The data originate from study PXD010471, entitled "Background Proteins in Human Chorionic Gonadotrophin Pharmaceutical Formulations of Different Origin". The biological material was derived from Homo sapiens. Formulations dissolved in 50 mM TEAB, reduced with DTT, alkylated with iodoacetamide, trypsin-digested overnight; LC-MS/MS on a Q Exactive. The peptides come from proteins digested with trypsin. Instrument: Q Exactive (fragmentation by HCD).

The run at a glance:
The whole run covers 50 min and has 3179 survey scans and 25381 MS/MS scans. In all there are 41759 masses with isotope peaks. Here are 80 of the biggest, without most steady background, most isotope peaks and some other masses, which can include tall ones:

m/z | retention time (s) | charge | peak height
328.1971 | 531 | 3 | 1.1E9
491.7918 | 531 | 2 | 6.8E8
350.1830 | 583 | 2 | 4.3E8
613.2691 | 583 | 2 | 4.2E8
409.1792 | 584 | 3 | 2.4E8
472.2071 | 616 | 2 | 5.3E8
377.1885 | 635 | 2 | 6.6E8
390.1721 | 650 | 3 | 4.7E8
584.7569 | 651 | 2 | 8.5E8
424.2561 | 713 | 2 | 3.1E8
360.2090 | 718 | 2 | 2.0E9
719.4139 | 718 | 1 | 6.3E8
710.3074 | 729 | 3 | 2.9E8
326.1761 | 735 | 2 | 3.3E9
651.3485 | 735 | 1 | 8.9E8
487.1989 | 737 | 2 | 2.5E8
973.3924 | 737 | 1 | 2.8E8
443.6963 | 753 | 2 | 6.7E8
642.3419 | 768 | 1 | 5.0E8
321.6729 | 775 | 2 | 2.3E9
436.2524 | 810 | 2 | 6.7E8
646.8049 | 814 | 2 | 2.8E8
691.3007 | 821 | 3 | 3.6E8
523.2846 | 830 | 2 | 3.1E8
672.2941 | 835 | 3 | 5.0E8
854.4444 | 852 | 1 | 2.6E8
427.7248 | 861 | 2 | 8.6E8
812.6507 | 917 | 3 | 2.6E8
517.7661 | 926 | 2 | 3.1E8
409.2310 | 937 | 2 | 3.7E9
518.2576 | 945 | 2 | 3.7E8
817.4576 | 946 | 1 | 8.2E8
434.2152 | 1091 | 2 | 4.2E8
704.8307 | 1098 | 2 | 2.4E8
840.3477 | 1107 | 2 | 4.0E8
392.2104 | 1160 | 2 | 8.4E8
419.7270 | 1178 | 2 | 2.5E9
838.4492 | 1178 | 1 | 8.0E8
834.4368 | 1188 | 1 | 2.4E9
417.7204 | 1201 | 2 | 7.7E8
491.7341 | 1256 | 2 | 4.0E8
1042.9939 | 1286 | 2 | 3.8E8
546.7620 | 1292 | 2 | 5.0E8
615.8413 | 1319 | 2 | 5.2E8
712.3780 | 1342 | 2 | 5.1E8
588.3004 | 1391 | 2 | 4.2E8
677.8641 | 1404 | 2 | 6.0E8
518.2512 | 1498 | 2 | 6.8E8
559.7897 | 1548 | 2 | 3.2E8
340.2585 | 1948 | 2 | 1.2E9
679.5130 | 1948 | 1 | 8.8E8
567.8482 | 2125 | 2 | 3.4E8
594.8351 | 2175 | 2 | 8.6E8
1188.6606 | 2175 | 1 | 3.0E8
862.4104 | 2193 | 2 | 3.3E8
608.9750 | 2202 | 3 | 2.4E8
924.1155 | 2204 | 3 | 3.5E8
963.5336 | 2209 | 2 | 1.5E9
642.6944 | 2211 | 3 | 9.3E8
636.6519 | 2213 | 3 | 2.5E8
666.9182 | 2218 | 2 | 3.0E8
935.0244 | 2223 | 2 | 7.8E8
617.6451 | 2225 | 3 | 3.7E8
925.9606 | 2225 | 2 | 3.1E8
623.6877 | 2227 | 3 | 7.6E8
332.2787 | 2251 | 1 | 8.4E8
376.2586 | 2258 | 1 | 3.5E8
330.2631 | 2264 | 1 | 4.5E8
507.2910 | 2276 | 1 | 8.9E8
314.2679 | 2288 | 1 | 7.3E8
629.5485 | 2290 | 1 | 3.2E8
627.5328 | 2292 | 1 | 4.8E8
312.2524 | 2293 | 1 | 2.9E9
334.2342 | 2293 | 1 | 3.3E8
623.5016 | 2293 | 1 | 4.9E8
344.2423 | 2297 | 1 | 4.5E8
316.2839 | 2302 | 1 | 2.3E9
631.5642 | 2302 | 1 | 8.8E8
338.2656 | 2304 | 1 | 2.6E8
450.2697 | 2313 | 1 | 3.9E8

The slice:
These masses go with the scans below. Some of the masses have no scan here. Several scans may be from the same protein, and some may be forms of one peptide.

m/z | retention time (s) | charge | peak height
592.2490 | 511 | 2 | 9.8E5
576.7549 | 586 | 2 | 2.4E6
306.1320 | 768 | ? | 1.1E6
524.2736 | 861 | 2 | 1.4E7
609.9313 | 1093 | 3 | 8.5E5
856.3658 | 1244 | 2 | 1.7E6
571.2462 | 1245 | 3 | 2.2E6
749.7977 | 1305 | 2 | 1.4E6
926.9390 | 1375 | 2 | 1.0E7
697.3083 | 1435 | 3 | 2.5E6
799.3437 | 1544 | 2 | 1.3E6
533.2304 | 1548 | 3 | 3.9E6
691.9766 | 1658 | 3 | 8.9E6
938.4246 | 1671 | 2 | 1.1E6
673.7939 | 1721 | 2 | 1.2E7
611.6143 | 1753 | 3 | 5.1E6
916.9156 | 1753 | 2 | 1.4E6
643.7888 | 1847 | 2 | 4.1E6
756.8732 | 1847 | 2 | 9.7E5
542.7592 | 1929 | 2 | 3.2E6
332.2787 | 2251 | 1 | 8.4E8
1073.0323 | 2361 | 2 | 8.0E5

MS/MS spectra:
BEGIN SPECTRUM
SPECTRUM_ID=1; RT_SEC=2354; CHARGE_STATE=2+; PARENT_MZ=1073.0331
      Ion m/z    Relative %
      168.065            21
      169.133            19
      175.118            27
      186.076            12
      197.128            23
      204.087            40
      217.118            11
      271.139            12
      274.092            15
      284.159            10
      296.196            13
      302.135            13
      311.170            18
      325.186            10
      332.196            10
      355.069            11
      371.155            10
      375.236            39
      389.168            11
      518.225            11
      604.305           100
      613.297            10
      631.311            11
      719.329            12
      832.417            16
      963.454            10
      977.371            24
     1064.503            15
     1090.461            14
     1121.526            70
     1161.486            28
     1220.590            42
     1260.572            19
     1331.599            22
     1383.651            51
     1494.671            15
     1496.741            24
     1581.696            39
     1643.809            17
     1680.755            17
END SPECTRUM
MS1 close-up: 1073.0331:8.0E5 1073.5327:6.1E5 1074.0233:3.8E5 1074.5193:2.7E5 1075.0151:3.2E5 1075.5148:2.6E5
Peak identities:
  175.118 y1
  375.236 y3
  604.305 y6
  719.329 y7
  832.417 y8
  963.454 y9
  1064.503 y10
  1121.526 y11
  1220.590 y12
  1383.651 y13
  1496.741 y14
  1643.809 y15
  284.159 b3-18
  631.311 b6-18
  302.135 int TEA
  332.196 int AFL
  389.168 int STEA
Likeliest peptide: LSTEAFLYVGTMLDGGDLSR [almost certain, 99%]
Protein: Uromodulin (UMOD, P07911)

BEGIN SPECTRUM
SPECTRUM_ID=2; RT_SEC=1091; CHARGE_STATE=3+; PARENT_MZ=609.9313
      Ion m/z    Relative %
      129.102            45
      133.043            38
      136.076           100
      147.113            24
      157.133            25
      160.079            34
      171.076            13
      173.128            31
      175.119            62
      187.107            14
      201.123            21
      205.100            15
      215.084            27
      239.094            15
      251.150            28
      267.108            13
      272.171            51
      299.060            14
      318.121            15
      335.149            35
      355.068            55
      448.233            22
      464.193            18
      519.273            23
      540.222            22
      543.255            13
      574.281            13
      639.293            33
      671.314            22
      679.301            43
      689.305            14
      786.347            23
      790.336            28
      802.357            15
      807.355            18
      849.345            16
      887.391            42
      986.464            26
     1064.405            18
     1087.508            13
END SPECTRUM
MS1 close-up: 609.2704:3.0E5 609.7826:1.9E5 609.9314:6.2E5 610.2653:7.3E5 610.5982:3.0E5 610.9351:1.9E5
Peak identities:
  147.113 y1
  251.150 b2
  540.222 b4
  639.293 b5
  802.357 b6
  129.102 y1-18
  574.281 y5-64
  689.305 y6-64
  849.345 y13-17(2+)
  133.043 C(cam) immonium
  136.076 Y immonium
Likeliest peptide: LHC[Carbamidomethyl]EVYLC[Carbamidomethyl]DTM[Oxidation]NEK [more likely than not, 75%]
Protein: Uromodulin (UMOD, P07911), if the peptide is right

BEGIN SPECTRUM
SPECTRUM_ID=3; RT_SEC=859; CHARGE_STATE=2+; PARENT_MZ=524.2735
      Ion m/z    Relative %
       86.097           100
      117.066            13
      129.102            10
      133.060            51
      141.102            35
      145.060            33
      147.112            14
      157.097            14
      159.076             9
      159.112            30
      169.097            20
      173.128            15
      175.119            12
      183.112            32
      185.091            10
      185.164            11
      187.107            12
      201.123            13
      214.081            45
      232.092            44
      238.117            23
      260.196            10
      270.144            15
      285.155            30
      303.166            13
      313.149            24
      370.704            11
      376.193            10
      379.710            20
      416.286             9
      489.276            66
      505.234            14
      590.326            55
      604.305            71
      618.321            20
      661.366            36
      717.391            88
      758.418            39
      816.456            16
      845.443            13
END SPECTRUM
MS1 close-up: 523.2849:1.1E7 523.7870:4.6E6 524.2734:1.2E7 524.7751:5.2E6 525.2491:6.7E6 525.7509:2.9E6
Peak identities:
  489.276 y4
  604.305 y5
  717.391 y6
  816.456 y7
  145.060 b2
  232.092 b3
  214.081 b3-18
  313.149 b4-18
  117.066 a2
  159.112 int SV-28
  169.097 int SV-18
  187.107 int SV
  86.097 L/I immonium
Likeliest peptide: SGSVIDQSRV [almost certain, 99%]
Protein: Uromodulin (UMOD, P07911)

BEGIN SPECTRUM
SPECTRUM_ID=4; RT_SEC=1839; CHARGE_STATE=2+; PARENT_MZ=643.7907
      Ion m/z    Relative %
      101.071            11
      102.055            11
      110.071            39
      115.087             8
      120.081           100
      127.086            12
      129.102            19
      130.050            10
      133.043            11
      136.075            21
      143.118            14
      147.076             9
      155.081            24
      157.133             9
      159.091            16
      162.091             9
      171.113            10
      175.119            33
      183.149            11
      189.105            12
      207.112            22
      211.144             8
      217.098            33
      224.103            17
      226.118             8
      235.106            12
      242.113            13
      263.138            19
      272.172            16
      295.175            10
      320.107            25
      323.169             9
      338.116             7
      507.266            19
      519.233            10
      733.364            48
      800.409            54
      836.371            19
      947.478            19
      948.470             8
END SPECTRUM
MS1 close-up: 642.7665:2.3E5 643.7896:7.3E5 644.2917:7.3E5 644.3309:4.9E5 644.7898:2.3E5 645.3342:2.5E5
Peak identities:
  175.119 y1
  507.266 y5
  733.364 y7
  836.371 y8
  235.106 b2
  338.116 b3
  217.098 b2-18
  320.107 b3-18
  207.112 a2
  102.055 E immonium
  120.081 F immonium
Likeliest peptide: FSCLCPEGFAGR [almost certain, 99%]
Protein: Protein delta homolog 2 (DLK2, Q6UY11)

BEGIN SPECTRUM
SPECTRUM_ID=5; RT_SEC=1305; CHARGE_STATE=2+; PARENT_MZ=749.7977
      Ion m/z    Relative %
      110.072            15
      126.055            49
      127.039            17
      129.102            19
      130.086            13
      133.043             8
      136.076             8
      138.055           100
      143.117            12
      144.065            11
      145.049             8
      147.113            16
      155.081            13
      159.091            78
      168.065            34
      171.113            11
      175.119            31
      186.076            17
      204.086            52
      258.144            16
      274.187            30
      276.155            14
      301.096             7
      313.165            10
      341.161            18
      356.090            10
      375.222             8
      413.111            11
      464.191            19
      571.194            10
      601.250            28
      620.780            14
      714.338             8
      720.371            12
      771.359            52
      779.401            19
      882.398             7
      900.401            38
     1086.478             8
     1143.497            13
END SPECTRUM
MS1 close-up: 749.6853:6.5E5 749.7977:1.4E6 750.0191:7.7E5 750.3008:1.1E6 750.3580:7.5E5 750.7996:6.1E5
Peak identities:
  175.119 y1
  464.191 y3
  601.250 y4
  714.338 y5
  771.359 y6
  900.401 y7
  1086.478 y8
  1143.497 y9
  620.780 y10(2+)
  356.090 b3
  413.111 b4
  341.161 int PGW
  110.072 H immonium
  133.043 C(cam) immonium
  159.091 W immonium
Likeliest peptide: C[Pyro-carbamidomethyl]DPGWEGLHC[Carbamidomethyl]ER [more likely than not, 75%]
Protein: Protein delta homolog 2 (DLK2, Q6UY11), if the peptide is right

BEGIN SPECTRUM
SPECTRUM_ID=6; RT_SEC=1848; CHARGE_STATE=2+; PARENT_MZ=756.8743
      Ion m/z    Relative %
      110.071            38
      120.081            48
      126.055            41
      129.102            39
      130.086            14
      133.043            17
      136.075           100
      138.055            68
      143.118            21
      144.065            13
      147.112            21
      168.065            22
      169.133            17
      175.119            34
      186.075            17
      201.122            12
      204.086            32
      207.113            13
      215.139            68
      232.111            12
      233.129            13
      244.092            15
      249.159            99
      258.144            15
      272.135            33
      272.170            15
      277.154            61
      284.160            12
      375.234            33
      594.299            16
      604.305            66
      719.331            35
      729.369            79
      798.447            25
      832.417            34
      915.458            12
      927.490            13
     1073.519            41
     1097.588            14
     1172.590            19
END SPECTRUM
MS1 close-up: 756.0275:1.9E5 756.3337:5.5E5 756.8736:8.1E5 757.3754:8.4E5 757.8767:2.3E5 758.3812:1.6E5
Relative to scan 1, this peptide measures about 632.32 Da lighter. The peaks in common include scan 1's y1, y3, y6, y7 and y8.
Peak identities:
  175.119 y1
  375.234 y3
  604.305 y6
  719.331 y7
  832.417 y8
  277.154 b2
  915.458 y9-64
  1073.519 y11-64
  1172.590 y12-64
  249.159 a2
  258.144 int VGT
  136.075 Y immonium
Likeliest peptide: LYVGTM[Oxidation]LDGGDLSR [highly likely, 90%]
Protein: Uromodulin (UMOD, P07911)

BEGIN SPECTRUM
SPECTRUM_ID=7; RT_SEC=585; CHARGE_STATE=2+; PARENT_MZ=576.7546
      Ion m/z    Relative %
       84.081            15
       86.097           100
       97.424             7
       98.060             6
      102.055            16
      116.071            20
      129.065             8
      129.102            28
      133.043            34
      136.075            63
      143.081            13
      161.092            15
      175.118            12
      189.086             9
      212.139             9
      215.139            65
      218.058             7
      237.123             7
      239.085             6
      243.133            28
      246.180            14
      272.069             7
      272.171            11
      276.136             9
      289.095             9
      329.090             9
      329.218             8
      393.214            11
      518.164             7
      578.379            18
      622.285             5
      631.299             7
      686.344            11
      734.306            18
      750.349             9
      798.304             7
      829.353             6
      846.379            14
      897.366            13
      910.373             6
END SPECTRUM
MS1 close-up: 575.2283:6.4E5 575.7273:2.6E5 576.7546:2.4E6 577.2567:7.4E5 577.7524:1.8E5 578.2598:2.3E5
Peak identities:
  246.180 y2
  393.214 y3
  622.285 y5
  750.349 y7
  910.373 y8
  243.133 b2
  329.218 y3-64
  686.344 y7-64
  846.379 y8-64
  215.139 a2
  289.095 int C[Carbamidomethyl]GA
  84.081 K-17 immonium
  86.097 L/I immonium
  102.055 E immonium
  133.043 C(cam) immonium
Likeliest peptide: LEC[Carbamidomethyl]GANDM[Oxidation]KV [more likely than not, 80%]
Protein: Uromodulin (UMOD, P07911), if the peptide is right

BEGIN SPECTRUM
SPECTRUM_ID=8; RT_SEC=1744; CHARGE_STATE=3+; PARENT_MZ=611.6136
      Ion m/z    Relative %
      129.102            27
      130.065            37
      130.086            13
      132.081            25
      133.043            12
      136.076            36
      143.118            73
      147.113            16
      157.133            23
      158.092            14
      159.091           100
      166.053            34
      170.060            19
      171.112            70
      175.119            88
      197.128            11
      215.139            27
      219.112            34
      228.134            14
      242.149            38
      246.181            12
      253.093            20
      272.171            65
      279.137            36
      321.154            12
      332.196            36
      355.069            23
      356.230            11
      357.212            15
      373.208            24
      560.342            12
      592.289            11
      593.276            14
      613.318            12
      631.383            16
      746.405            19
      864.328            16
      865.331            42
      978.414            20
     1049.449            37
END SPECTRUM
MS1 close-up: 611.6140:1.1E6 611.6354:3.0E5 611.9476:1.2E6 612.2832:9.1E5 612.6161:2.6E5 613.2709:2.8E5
Peak identities:
  147.113 y1
  246.181 y2
  560.342 y5
  631.383 y6
  746.405 y7
  129.102 y1-18
  130.086 y1-17
  356.230 y3-18
  357.212 y3-17
  133.043 C(cam) immonium
  159.091 W immonium
Likeliest peptide: WSGHC[Carbamidomethyl]C[Carbamidomethyl]LWDASVQVK [highly likely, 90%]
Protein: Uromodulin (UMOD, P07911)

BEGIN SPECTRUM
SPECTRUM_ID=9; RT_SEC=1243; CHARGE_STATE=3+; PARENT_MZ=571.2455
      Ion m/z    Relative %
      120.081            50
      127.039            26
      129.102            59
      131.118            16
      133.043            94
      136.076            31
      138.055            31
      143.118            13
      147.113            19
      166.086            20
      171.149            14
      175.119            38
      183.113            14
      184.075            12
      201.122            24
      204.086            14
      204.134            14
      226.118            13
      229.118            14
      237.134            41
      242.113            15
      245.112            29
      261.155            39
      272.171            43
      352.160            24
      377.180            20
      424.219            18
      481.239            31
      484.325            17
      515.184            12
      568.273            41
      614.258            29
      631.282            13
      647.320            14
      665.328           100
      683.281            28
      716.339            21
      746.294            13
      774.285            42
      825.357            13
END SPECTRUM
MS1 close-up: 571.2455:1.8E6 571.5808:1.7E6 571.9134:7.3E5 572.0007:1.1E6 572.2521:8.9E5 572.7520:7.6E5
Peak identities:
  147.113 y1
  204.134 y2
  261.155 y3
  424.219 y4
  481.239 y5
  568.273 y6
  665.328 y7
  825.357 y8
  237.134 b2
  352.160 b3
  614.258 b5
  774.285 b6
  129.102 y1-18
  647.320 y7-18
  746.294 a6
  242.113 int PSG
  120.081 F immonium
  133.043 C(cam) immonium
  136.076 Y immonium
Likeliest peptide: VHDFDC[Carbamidomethyl]LC[Carbamidomethyl]PSGYGGK [almost certain, 99%]
Protein: Protein delta homolog 2 (DLK2, Q6UY11)

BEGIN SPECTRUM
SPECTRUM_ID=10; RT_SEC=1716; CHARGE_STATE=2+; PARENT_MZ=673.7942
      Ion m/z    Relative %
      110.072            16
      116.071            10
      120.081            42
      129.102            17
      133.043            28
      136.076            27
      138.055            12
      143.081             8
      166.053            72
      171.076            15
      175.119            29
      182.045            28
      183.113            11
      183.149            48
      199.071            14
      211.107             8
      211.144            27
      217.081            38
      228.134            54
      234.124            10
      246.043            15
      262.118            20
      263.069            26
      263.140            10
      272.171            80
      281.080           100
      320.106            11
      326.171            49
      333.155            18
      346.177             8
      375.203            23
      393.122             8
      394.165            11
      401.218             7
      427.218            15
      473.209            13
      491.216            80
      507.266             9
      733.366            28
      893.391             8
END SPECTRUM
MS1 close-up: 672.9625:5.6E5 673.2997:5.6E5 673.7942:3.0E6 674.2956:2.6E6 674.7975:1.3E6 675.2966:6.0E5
Peak identities:
  166.053 y1
  281.080 y2
  394.165 y3
  491.216 y4
  228.134 b2
  375.203 b3
  217.081 y2-64
  263.069 y2-18
  427.218 y4-64
  473.209 y4-18
  211.107 b2-17
  183.149 int PL-28
  211.144 int PL
  234.124 int NF-28
  262.118 int NF
  326.171 int PLD
  333.155 int NFA
  120.081 F immonium
  133.043 C(cam) immonium
  136.076 Y immonium
Likeliest peptide: INFAC[Carbamidomethyl]SYPLDM[Oxidation] [almost certain, 99%]
Protein: Uromodulin (UMOD, P07911)

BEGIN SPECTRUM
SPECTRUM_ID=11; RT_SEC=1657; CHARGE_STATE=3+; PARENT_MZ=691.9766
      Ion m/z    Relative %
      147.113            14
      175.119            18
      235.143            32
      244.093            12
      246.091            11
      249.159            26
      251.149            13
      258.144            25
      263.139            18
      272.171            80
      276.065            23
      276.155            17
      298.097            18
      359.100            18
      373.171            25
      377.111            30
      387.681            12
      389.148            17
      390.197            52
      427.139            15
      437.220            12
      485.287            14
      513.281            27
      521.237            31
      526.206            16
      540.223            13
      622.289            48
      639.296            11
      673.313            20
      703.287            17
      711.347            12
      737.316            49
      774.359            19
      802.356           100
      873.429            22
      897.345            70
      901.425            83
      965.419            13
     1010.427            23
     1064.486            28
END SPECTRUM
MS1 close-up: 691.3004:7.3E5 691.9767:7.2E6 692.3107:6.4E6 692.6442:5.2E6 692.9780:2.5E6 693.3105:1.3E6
Peak identities:
  147.113 y1
  276.155 y2
  390.197 y3
  521.237 y4
  622.289 y5
  737.316 y6
  897.345 y7
  1010.427 y8
  263.139 b2
  513.281 b4
  673.313 b5
  802.356 b6
  901.425 b7
  1064.486 b8
  258.144 y2-18
  373.171 y3-17
  235.143 a2
  485.287 a4
  774.359 a6
  873.429 a7
  244.093 int NE
  246.091 int MN
  251.149 int LH
  276.065 int C[Carbamidomethyl]D
  298.097 int HC[Carbamidomethyl]
  359.100 int C[Carbamidomethyl]DT-18
  377.111 int C[Carbamidomethyl]DT
  389.148 int C[Carbamidomethyl]EV
  427.139 int HC[Carbamidomethyl]E
  526.206 int HC[Carbamidomethyl]EV
  540.223 int LHC[Carbamidomethyl]E
Likeliest peptide: VYLHC[Carbamidomethyl]EVYLC[Carbamidomethyl]DTMNEK [almost certain, 99%]
Protein: Uromodulin (UMOD, P07911)

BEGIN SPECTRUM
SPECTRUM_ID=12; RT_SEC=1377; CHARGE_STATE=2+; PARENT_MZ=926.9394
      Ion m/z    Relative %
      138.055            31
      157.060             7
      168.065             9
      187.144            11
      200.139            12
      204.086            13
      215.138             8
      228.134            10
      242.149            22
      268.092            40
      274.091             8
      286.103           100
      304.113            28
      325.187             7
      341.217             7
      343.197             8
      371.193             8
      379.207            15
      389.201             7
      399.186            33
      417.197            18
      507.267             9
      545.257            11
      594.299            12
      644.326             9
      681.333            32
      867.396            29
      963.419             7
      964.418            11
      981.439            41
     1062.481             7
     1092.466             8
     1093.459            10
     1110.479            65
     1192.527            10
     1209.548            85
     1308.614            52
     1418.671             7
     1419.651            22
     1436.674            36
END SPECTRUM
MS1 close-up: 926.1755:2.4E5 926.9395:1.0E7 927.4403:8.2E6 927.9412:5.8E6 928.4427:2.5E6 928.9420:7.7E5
Peak identities:
  379.207 y3
  507.267 y4
  594.299 y5
  681.333 y6
  867.396 y8
  981.439 y9
  1110.479 y10
  1209.548 y11
  1308.614 y12
  1436.674 y13
  304.113 b3
  417.197 b4
  545.257 b5
  644.326 b6
  963.419 y9-18
  964.418 y9-17
  1092.466 y10-18
  1093.459 y10-17
  1192.527 y11-17
  1418.671 y13-18
  1419.651 y13-17
  286.103 b3-18
  399.186 b4-18
  389.201 a4
  187.144 int TI-28
  200.139 int QV-28
  215.138 int TI
  228.134 int QV
  242.149 int IQ
  325.187 int TIQ-18
  341.217 int IQV
  343.197 int TIQ
Likeliest peptide: DSTIQVVENGESSQGRF [almost certain, 99%]
Protein: Uromodulin (UMOD, P07911)

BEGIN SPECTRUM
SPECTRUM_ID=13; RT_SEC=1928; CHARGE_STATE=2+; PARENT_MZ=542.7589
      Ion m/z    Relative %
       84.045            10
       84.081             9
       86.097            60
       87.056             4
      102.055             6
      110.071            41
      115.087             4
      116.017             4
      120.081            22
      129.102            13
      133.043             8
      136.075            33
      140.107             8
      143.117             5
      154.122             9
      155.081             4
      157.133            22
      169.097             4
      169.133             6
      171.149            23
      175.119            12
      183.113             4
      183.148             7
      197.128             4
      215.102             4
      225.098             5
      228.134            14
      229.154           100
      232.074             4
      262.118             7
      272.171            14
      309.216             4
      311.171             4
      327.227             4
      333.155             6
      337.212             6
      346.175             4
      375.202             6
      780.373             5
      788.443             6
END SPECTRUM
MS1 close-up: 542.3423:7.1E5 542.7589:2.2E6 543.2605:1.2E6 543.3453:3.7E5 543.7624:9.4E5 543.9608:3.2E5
Peak identities: nothing assigned
Likeliest peptide: not identified

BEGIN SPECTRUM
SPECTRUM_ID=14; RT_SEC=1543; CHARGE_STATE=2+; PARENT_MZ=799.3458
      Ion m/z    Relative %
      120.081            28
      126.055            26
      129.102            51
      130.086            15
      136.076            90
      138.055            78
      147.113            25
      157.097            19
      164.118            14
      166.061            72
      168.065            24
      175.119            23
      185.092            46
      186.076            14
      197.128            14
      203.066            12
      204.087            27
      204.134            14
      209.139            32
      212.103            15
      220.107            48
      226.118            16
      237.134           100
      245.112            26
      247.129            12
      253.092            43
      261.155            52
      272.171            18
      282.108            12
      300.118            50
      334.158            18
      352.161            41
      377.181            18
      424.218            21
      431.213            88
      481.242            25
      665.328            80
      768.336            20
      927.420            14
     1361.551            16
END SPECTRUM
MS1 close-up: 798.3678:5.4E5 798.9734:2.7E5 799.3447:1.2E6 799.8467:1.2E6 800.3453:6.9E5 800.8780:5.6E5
Compared with scan 9, this peptide measures about 114.04 Da lighter. Shared peaks include scan 9's b2, b3, y1, y2, y3, y4, y5 and y7.
Peak identities:
  147.113 y1
  204.134 y2
  261.155 y3
  424.218 y4
  481.242 y5
  665.328 y7
  768.336 y8
  1361.551 y13
  237.134 b2
  352.161 b3
  129.102 y1-18
  130.086 y1-17
  209.139 a2
  157.097 int PS-28
  185.092 int PS
  253.092 int HD
  120.081 F immonium
  136.076 Y immonium
Likeliest peptide: VHDFDCLCPSGYGGK [almost certain, 99%]
Protein: Protein delta homolog 2 (DLK2, Q6UY11)

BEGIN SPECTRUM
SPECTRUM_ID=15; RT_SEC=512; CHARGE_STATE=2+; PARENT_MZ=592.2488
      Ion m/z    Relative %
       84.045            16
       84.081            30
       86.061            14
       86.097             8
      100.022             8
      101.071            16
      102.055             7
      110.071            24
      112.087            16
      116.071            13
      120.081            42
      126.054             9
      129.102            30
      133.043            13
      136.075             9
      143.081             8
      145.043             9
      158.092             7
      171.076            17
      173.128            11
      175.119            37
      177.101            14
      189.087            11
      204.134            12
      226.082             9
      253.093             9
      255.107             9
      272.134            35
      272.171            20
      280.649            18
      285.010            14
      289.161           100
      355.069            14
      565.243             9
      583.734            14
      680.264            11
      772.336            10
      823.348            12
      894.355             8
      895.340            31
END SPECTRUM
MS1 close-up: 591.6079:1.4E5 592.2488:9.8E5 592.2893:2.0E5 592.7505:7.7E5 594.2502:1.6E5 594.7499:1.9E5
Peak identities:
  175.119 y1
  289.161 y2
  895.340 b8
  158.092 y1-17
  272.134 y2-17
  772.336 y6-17
  583.734 parent-17(2+)
  112.087 R-17 immonium
  120.081 F immonium
Likeliest peptide: CSGFNDRDNR [about even, 55%]
Protein: Uromodulin (UMOD, P07911), if the peptide is right

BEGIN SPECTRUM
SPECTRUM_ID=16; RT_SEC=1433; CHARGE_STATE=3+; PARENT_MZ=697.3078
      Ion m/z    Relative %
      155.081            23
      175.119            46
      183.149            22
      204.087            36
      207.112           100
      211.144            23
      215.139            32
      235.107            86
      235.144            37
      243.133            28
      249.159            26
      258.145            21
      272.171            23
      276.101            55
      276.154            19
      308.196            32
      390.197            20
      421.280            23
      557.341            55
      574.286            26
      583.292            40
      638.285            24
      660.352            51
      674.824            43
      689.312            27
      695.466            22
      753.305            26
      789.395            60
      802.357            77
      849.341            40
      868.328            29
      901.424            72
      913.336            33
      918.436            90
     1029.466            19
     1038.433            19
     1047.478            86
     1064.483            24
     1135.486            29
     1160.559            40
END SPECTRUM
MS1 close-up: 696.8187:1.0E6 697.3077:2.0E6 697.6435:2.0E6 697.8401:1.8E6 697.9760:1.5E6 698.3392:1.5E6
Compared with scan 11, the neutral mass is about 15.99 Da heavier. Shared peaks include that scan's b6, b7, b8, y2 and y3. Moved by the same mass: scan 11's y5 to 638.285, y6 to 753.305, y7 to 913.336.
Peak identities:
  276.154 y2
  390.197 y3
  638.285 y5
  753.305 y6
  913.336 y7
  802.357 b6
  901.424 b7
  1064.483 b8
  258.145 y2-18
  689.312 y6-64
  849.341 y13-17(2+)
  235.144 a2
Likeliest peptide: VYLHC[Carbamidomethyl]EVYLC[Carbamidomethyl]DTM[Oxidation]NEK [almost certain, 99%]
Protein: Uromodulin (UMOD, P07911)

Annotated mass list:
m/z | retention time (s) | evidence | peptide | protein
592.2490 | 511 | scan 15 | CSGFNDRDNR (uncertain) | UMOD, if the peptide is right
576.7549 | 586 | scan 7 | LEC[Carbamidomethyl]GANDM[Oxidation]KV (uncertain) | UMOD, if the peptide is right
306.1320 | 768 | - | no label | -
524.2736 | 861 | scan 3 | SGSVIDQSRV | UMOD
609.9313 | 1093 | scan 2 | LHC[Carbamidomethyl]EVYLC[Carbamidomethyl]DTM[Oxidation]NEK (uncertain) | UMOD, if the peptide is right
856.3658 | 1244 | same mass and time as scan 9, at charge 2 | VHDFDC[Carbamidomethyl]LC[Carbamidomethyl]PSGYGGK | DLK2
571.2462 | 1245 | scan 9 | VHDFDC[Carbamidomethyl]LC[Carbamidomethyl]PSGYGGK | DLK2
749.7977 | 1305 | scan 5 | C[Pyro-carbamidomethyl]DPGWEGLHC[Carbamidomethyl]ER (uncertain) | DLK2, if the peptide is right
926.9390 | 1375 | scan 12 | DSTIQVVENGESSQGRF | UMOD
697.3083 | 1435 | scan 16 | VYLHC[Carbamidomethyl]EVYLC[Carbamidomethyl]DTM[Oxidation]NEK | UMOD
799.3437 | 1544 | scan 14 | VHDFDCLCPSGYGGK | DLK2
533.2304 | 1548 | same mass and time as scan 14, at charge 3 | VHDFDCLCPSGYGGK | DLK2
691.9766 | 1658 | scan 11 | VYLHC[Carbamidomethyl]EVYLC[Carbamidomethyl]DTMNEK | UMOD
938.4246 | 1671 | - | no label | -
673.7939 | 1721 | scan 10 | INFAC[Carbamidomethyl]SYPLDM[Oxidation] | UMOD
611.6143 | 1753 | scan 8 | WSGHC[Carbamidomethyl]C[Carbamidomethyl]LWDASVQVK | UMOD
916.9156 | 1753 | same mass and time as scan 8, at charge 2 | WSGHC[Carbamidomethyl]C[Carbamidomethyl]LWDASVQVK | UMOD
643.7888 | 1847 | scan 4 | FSCLCPEGFAGR | DLK2
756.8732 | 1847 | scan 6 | LYVGTM[Oxidation]LDGGDLSR | UMOD
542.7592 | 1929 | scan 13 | no label | -
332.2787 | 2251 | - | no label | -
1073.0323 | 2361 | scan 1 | LSTEAFLYVGTMLDGGDLSR | UMOD

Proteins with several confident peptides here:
- Scans 1, 3, 6, 8, 10, 11, 12 and 16: 7 peptides of Uromodulin (UMOD, P07911). These scans cover residues 251-265, 421-431, 479-498, 532-548, 562-577 and 589-598 of its 640 residues. Scans 2, 7 and 15 may belong here too.
- Scans 4, 9 and 14: 2 peptides of Protein delta homolog 2 (DLK2, Q6UY11). These scans cover residues 196-207 and 231-245 of its 383 residues. Scan 5 may belong here too.